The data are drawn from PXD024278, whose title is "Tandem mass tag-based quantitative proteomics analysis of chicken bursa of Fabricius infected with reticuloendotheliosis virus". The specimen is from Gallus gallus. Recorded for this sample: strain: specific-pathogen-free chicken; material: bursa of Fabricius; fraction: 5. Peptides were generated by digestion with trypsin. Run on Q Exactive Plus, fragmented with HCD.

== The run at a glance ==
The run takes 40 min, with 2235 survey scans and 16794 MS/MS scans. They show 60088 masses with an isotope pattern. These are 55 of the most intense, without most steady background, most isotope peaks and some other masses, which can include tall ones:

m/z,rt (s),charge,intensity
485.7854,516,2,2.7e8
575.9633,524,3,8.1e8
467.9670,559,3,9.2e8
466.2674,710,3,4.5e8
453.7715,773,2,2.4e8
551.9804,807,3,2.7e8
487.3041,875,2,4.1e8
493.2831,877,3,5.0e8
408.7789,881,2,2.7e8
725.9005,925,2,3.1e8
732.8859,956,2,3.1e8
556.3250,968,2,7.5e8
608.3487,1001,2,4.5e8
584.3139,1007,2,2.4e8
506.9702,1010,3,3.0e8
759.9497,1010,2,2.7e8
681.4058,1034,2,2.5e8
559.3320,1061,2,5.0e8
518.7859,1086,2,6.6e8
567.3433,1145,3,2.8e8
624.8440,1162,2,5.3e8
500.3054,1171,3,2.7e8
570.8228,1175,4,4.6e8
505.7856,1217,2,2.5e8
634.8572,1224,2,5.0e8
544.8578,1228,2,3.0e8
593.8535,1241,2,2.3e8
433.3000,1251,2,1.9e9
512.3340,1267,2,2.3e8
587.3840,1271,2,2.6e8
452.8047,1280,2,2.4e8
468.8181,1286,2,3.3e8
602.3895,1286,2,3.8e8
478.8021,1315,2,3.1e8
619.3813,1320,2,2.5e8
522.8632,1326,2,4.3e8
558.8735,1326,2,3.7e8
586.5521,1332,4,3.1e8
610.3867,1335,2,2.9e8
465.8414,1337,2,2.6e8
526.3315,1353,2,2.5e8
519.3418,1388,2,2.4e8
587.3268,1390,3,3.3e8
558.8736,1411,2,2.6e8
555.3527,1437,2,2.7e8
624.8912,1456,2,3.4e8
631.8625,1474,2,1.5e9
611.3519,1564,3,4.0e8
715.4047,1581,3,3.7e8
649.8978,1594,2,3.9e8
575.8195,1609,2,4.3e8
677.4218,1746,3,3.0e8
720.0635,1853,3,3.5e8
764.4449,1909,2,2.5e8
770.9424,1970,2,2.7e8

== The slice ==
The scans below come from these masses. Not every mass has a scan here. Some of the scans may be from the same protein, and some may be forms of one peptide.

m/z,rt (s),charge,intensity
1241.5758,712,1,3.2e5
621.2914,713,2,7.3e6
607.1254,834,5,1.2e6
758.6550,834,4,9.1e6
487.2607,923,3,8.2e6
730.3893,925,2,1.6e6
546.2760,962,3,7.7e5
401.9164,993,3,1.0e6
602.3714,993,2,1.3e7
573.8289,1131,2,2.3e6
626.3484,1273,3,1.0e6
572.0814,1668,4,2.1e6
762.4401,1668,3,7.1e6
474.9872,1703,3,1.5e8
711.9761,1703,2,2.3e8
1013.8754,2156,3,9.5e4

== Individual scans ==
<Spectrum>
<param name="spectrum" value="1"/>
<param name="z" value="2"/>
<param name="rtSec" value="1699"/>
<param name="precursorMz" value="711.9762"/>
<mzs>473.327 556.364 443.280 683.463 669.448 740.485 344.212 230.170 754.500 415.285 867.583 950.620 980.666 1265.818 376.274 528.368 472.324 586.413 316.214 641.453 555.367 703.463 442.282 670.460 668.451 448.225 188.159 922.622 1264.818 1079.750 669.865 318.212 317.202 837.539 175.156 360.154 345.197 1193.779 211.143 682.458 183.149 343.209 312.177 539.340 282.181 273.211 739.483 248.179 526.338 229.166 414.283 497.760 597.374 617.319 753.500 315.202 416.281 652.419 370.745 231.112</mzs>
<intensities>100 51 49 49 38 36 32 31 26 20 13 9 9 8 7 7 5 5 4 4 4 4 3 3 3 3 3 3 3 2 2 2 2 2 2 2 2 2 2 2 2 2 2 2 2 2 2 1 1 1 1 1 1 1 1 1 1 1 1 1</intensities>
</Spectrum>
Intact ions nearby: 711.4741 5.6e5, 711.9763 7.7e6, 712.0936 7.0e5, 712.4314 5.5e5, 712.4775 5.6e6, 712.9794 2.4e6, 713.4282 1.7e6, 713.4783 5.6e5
Annotated peaks:
int(PL-CO): 183.149
int(PL): 211.143
cleaved tag: 230.170
int(IAP): 282.181
a1: 316.214
b1: 344.212
y1: 376.274
a2: 415.285
b2: 443.280
y2: 473.327
a3: 528.368
b3-NH3: 539.340
b3: 556.364
y3: 586.413
a4: 641.453
b4-NH3: 652.419
b4: 669.448
y4: 683.463
precursor-NH3++: 703.463
b5: 740.485
y5: 754.500
b6: 837.539
y6: 867.583
a7: 922.622
b7: 950.620
y7: 980.666
Top hit: [TMT6plex]-NVIIAPLPK[TMT6plex] - 99%

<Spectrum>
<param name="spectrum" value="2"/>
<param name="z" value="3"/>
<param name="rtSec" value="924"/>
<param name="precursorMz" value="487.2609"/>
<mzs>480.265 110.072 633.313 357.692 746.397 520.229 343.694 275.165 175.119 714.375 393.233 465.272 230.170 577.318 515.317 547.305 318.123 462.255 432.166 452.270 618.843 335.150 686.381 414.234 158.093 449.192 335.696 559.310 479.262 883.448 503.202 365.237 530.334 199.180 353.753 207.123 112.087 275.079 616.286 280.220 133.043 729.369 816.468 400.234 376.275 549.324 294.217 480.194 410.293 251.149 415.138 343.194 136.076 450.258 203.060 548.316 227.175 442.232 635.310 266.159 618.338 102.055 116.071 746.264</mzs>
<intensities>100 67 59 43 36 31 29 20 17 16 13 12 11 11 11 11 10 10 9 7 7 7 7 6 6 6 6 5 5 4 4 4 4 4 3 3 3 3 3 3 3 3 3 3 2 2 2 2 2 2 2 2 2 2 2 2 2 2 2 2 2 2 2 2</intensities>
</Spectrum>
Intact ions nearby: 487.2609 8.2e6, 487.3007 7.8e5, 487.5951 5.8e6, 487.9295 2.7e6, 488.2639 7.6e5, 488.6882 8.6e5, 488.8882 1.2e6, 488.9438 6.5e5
Annotated peaks:
Imm-H: 110.072
Imm-R-NH3: 112.087
Imm-C(cam): 133.043
Imm-Y: 136.076
y1-NH3: 158.093
y1: 175.119
int(LL-CO): 199.180
int(LL): 227.175
cleaved tag: 230.170
int(HL): 251.149
int(NC[Carbamidomethyl]): 275.079
y2-NH3: 318.123
y2: 335.150
b4++: 357.692
a1: 365.237
b1: 393.233
b5++: 414.234
y3-NH3: 432.166
y7++: 442.232
y3: 449.192
a2: 452.270
b2-H2O: 462.255
b2: 480.265
y4-NH3: 503.202
y4: 520.229
a3: 549.324
b3-H2O: 559.310
b3: 577.318
y5-NH3: 616.286
y5: 633.313
a4: 686.381
b4: 714.375
y6-NH3: 729.369
y6: 746.397
y7: 883.448
Top hit: [TMT6plex]-YSPHLLANC[Carbamidomethyl]R - 99%

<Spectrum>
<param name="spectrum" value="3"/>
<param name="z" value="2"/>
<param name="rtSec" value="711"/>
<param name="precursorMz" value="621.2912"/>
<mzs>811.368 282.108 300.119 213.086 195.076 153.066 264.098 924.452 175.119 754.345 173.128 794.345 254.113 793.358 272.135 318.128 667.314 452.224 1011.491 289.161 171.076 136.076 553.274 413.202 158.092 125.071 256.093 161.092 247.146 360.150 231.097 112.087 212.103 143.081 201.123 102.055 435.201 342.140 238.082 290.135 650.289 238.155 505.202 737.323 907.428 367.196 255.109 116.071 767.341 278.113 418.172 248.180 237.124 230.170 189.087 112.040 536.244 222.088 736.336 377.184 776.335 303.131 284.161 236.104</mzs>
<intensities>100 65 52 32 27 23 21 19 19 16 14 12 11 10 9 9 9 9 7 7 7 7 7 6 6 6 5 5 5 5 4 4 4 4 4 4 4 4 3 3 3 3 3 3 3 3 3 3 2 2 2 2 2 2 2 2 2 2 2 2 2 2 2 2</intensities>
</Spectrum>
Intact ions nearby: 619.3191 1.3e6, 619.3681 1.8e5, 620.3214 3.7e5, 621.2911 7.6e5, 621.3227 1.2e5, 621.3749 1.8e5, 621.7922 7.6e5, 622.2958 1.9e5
Annotated peaks:
a1: 102.055
Imm-R-NH3: 112.087
Imm-Y: 136.076
y1-NH3: 158.092
int(TS-CO): 161.092
int(TS-H2O): 171.076
int(SL-CO): 173.128
y1: 175.119
int(TS): 189.087
int(SL): 201.123
b2-H2O: 213.086
b2: 231.097
y2-NH3: 272.135
int(YN): 278.113
y2: 289.161
a3: 290.135
b3-H2O: 300.119
int(SNT): 303.131
b3: 318.128
int(GSNT): 360.150
b4-H2O: 413.202
y3-NH3: 435.201
y3: 452.224
y4-NH3: 536.244
y4: 553.274
y5-NH3: 650.289
y5: 667.314
y6-H2O: 736.336
y6-NH3: 737.323
y6: 754.345
y7-H2O: 793.358
y7-NH3: 794.345
y7: 811.368
y8-NH3: 907.428
y8: 924.452
y9: 1011.491
Top hit: [Acetyl]-STSLGSNTYNR - 99%

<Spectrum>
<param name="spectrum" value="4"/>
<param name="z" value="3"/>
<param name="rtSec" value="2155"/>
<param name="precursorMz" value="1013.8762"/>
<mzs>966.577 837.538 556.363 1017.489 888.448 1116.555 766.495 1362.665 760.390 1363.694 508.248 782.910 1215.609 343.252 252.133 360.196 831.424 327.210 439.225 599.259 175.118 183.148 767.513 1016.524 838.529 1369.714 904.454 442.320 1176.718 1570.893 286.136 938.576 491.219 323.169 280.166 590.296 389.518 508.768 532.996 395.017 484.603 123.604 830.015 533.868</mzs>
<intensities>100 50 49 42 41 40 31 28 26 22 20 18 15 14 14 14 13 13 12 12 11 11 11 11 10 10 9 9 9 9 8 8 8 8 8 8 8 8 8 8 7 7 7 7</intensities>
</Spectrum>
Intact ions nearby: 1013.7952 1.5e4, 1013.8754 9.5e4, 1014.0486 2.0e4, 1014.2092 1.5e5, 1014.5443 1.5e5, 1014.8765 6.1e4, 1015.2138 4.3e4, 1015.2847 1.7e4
Annotated peaks:
y1: 175.118
int(VEG): 286.136
b1: 343.252
y3: 360.196
int(PLNN): 439.225
b2: 442.320
b3: 556.363
int(PLNNC[Carbamidomethyl]): 599.259
y7: 760.390
b5: 766.495
y8: 831.424
b6: 837.538
y9: 888.448
a7: 938.576
b7: 966.577
y10: 1017.489
y11: 1116.555
b9: 1176.718
y12: 1215.609
Top hit: [TMT6plex]-LVNPLAEPLNNC[Carbamidomethyl]IFVVEGAGLTEGQR - 99%

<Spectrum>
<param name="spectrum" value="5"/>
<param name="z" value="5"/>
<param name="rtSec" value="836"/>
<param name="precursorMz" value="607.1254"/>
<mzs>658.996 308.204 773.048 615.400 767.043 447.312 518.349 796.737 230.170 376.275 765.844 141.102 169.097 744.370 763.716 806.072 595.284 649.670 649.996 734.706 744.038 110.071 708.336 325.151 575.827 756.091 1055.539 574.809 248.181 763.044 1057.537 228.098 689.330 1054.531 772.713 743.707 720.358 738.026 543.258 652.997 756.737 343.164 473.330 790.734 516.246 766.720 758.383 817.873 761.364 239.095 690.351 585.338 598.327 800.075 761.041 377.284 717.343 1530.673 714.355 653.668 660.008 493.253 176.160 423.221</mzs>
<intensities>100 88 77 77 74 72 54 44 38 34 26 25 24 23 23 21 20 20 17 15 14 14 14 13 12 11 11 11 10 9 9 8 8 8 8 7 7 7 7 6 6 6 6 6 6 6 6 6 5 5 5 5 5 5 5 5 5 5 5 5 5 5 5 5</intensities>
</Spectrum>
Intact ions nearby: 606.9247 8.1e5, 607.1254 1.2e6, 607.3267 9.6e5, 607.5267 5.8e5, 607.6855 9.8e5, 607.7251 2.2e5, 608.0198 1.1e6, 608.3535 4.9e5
Annotated peaks:
int(PA-CO): 141.102
int(PA): 169.097
cleaved tag: 230.170
y4++: 308.204
y1: 376.275
b5++: 423.221
y2: 447.312
b7++: 516.246
y3: 518.349
b9++: 595.284
y4: 615.400
b14+++: 658.996
b4: 689.330
b11++: 708.336
b16+++: 720.358
b17+++: 744.038
b17+++ M+1: 744.370
b12++: 765.844
b18+++: 773.048
b19+++: 806.072
b12: 1530.673
Top hit: [TMT6plex]-SQEDRGETGPEDSK[TMT6plex]PSASVPAAK[TMT6plex] with an M+1 precursor - 99%

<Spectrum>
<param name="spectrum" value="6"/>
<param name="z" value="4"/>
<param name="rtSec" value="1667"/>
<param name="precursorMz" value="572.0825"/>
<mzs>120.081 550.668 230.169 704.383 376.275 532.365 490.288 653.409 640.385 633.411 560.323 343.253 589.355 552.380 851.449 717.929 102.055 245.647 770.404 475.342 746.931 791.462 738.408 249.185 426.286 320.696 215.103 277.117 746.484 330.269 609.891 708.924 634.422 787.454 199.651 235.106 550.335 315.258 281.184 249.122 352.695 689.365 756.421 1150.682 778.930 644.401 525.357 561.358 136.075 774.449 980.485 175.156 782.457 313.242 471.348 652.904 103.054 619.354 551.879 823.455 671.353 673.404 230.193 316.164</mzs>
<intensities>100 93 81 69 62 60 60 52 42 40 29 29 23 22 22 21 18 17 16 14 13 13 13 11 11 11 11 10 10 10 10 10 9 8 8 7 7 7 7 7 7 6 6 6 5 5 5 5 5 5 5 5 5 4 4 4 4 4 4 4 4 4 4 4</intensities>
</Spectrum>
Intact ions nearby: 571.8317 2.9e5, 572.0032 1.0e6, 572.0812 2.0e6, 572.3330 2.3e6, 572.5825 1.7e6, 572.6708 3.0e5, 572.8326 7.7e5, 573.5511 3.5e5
Annotated peaks:
Imm-E: 102.055
Imm-F: 120.081
int(VD): 215.103
cleaved tag: 230.169
int(FE-CO): 249.122
int(FE): 277.117
a1: 315.258
b1: 343.253
y1: 376.275
b2-CH4SO: 426.286
int(K[TMT6plex]L): 471.348
y2: 475.342
b2: 490.288
b3-CH4SO: 525.357
y3: 532.365
y6++: 552.380
int(SDK[TMT6plex]): 560.323
a3: 561.358
b3: 589.355
y7++: 609.891
y4: 633.411
b4-CH4SO: 640.385
y8-H2O++: 644.401
y8++: 653.409
int(SDK[TMT6plex]L): 673.404
int(ESDK[TMT6plex]): 689.365
b4: 704.383
y9-H2O++: 708.924
y9++: 717.929
b9++: 770.404
y10-H2O++: 782.457
b5-CH4SO: 787.454
y10++: 791.462
a5: 823.455
b5: 851.449
b6: 980.485
Top hit: [TMT6plex]-LM[Oxidation]VDFESDK[TMT6plex]LTGVK[TMT6plex] - 99%

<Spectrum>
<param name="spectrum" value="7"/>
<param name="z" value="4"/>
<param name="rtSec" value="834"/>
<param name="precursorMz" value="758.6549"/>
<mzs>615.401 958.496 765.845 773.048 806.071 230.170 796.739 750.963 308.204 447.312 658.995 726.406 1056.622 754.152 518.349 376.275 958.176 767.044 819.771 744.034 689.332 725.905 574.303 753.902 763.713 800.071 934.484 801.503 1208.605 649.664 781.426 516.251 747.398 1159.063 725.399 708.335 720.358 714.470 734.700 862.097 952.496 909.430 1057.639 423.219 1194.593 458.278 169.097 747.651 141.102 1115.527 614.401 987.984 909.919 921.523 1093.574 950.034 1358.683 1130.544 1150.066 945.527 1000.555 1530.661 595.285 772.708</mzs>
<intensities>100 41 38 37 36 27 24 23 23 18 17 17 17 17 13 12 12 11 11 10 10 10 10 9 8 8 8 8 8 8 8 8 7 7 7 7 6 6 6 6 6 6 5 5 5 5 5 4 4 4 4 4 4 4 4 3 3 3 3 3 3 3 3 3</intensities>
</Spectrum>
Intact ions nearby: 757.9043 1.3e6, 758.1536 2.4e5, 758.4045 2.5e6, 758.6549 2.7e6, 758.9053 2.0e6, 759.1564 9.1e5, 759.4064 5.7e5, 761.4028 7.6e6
Annotated peaks:
int(PA-CO): 141.102
int(PA): 169.097
cleaved tag: 230.170
y4++: 308.204
y1: 376.275
b5++: 423.219
y2: 447.312
b7++: 516.251
y3: 518.349
b3: 574.303
b9++: 595.285
y4: 615.401
b14+++: 658.995
b4: 689.332
b11++: 708.335
y5: 714.470
b16+++: 720.358
b17+++: 744.034
y11++: 750.963
precursor-H2O++++: 753.902
precursor-NH3++++: 754.152
b12++: 765.845
b18+++: 773.048
y19+++: 781.426
y6: 801.503
b19+++: 806.071
y20+++: 819.771
b21+++: 862.097
y14++: 921.523
y15++: 950.034
b14++: 987.984
y16++: 1000.555
y9: 1056.622
b18-H2O++: 1150.066
b18++: 1159.063
b19++: 1208.605
Top hit: [TMT6plex]-SQEDRGETGPEDSK[TMT6plex]PSASVPAAK[TMT6plex] with an M+1 precursor - 99%

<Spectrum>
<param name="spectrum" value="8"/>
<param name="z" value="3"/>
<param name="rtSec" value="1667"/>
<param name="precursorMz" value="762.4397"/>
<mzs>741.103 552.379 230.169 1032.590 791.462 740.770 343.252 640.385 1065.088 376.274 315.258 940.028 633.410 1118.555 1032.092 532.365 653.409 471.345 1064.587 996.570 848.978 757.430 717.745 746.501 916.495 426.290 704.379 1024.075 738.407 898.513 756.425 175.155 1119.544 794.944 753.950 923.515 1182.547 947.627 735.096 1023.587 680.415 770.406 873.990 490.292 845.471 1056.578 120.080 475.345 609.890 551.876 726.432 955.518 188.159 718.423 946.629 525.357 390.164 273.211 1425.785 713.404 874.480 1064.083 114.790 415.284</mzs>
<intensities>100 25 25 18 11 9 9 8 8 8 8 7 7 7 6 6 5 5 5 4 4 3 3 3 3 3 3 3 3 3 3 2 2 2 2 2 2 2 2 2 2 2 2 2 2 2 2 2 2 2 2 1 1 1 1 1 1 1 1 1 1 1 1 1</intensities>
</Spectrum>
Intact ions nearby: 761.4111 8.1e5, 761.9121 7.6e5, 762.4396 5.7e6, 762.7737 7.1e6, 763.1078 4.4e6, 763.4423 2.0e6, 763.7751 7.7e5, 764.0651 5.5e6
The same neutral mass as scan 6, at another charge and at about the same time. The peaks in common include that scan's y1, y2, y3, y4, y6++, y7++, y8++ and y10++.
Annotated peaks:
Imm-F: 120.080
cleaved tag: 230.169
a1: 315.258
b1: 343.252
y1: 376.274
b2-CH4SO: 426.290
y2: 475.345
b2: 490.292
b3-CH4SO: 525.357
y3: 532.365
y6++: 552.379
y7++: 609.890
y4: 633.410
b4-CH4SO: 640.385
y8++: 653.409
b4: 704.379
precursor-CH4SO+++: 741.103
y5: 746.501
precursor-H2O+++: 756.425
b9++: 770.406
y10++: 791.462
y11++: 848.978
y12++: 898.513
b6-CH4SO: 916.495
b13++: 955.518
b8-CH4SO: 1118.555
b8: 1182.547
Top hit: [TMT6plex]-LM[Oxidation]VDFESDK[TMT6plex]LTGVK[TMT6plex] - 99%

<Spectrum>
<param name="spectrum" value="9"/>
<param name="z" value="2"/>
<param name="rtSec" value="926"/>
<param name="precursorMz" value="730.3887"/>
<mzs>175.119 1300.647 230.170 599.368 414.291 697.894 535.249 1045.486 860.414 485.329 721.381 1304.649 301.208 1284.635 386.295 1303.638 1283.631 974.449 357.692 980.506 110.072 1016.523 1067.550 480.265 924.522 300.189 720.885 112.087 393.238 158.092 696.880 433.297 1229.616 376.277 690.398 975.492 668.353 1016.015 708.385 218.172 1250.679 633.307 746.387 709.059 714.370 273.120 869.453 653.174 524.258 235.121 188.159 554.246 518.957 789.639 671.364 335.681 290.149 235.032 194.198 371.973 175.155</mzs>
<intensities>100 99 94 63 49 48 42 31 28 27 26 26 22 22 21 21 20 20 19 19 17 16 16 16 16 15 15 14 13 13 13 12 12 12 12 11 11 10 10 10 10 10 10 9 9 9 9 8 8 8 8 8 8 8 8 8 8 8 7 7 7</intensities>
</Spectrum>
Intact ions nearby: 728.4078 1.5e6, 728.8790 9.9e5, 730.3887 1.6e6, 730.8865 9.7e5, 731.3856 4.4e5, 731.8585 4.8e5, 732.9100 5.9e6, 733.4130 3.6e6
The same neutral mass as scan 2, at another charge and at about the same time. The peaks in common include that scan's b1, b2, b4, y1, y5 and y6.
Annotated peaks:
Imm-H: 110.072
Imm-R-NH3: 112.087
y1-NH3: 158.092
y1: 175.119
cleaved tag: 230.170
b1: 393.238
b2: 480.265
y5: 633.307
b4: 714.370
precursor-H2O++: 721.381
y6: 746.387
y8: 980.506
y9: 1067.550
Top hit: [TMT6plex]-YSPHLLANC[Carbamidomethyl]R - 98%

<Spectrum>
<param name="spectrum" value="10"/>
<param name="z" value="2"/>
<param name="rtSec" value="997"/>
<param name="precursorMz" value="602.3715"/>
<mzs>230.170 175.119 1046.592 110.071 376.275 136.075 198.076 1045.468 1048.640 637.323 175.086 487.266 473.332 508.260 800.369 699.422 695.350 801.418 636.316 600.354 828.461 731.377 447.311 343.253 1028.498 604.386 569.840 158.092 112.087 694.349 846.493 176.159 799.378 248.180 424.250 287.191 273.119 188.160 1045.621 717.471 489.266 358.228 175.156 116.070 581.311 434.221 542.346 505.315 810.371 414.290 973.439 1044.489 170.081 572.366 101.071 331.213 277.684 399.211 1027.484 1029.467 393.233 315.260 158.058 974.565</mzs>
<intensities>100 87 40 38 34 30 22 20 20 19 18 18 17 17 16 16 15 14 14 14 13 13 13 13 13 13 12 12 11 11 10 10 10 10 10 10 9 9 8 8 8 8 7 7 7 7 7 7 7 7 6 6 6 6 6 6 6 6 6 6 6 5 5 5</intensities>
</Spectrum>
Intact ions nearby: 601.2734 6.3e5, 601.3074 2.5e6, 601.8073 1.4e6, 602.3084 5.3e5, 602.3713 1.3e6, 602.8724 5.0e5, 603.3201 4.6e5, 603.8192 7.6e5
Annotated peaks:
cleaved tag: 230.170
b1: 287.191
b2: 358.228
y1: 376.275
b3: 487.266
y2: 505.315
b4: 600.354
y3: 604.386
b5: 699.422
y4: 717.471
b6: 828.461
Top hit: [TMT6plex]-GAEIVEK[TMT6plex] - 90%

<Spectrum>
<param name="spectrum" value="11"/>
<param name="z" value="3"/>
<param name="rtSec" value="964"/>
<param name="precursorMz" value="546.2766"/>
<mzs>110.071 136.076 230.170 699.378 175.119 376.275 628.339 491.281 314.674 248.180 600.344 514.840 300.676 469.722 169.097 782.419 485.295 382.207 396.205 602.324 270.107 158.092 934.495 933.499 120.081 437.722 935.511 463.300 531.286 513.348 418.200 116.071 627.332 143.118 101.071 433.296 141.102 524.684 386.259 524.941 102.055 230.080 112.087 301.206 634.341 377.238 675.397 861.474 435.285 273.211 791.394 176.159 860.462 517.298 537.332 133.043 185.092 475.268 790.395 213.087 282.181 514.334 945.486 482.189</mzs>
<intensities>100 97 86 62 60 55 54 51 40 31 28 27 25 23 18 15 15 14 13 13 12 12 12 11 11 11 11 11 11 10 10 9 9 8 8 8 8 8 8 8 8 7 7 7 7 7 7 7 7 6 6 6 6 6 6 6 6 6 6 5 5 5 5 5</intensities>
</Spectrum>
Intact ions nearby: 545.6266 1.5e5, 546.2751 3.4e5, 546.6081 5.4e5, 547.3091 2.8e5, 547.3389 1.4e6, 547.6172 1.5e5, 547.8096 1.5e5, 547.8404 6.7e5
Annotated peaks:
Imm-H: 110.071
Imm-R-NH3: 112.087
Imm-F: 120.081
Imm-Y: 136.076
int(PA-CO): 141.102
y1-NH3: 158.092
int(PA): 169.097
y1: 175.119
cleaved tag: 230.170
int(PAI): 282.181
b3++: 314.674
b1: 377.238
b4++: 396.205
y4: 418.200
b5++: 469.722
b2: 491.281
precursor-CH4SO+++: 524.941
y5: 531.286
a3: 600.344
y6: 602.324
b3: 628.339
y7: 699.378
y8-CH4SO: 782.419
b4: 791.394
Top hit: [TMT6plex]-FNHYM[Oxidation]PAIAGDR - 99%

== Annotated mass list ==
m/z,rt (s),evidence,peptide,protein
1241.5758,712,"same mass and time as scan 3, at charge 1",[Acetyl]-STSLGSNTYNR,RBM22
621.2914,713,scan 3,[Acetyl]-STSLGSNTYNR,RBM22
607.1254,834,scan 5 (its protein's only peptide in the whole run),[TMT6plex]-SQEDRGETGPEDSK[TMT6plex]PSASVPAAK[TMT6plex] with an M+1 precursor,LRBA (rests on one peptide)
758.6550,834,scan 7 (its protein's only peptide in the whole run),[TMT6plex]-SQEDRGETGPEDSK[TMT6plex]PSASVPAAK[TMT6plex] with an M+1 precursor,LRBA (rests on one peptide)
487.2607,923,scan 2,[TMT6plex]-YSPHLLANC[Carbamidomethyl]R,ADA
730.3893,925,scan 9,[TMT6plex]-YSPHLLANC[Carbamidomethyl]R,ADA
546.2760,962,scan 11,[TMT6plex]-FNHYM[Oxidation]PAIAGDR,ADA
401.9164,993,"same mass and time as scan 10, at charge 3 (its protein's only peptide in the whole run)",[TMT6plex]-GAEIVEK[TMT6plex],LRBA (rests on one peptide)
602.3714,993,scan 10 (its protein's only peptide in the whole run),[TMT6plex]-GAEIVEK[TMT6plex],LRBA (rests on one peptide)
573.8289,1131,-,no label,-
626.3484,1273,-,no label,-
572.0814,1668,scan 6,[TMT6plex]-LM[Oxidation]VDFESDK[TMT6plex]LTGVK[TMT6plex],TGM2
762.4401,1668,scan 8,[TMT6plex]-LM[Oxidation]VDFESDK[TMT6plex]LTGVK[TMT6plex],TGM2
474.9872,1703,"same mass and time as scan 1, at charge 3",[TMT6plex]-NVIIAPLPK[TMT6plex],TGM2
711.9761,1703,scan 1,[TMT6plex]-NVIIAPLPK[TMT6plex],TGM2
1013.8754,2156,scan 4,[TMT6plex]-LVNPLAEPLNNC[Carbamidomethyl]IFVVEGAGLTEGQR,TGM2

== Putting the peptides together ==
- Scans 1, 4, 6 and 8: 3 peptides of Protein-glutamine gamma-glutamyltransferase 2 (TGM2, Q01841). These scans cover residues 609-634, 664-677 and 681-689 of its 689 residues.
- Scans 2, 9 and 11: 2 peptides of Adenosine deaminase (ADA, Q5ZKP6). These scans cover residues 66-77 and 103-112 of its 357 residues.
- Scans 5, 7 and 10: 2 peptides of LPS responsive beige-like anchor protein (LRBA, A0A8V0XM98). These scans cover residues 1027-1033 and 1703-1725 of its 2909 residues.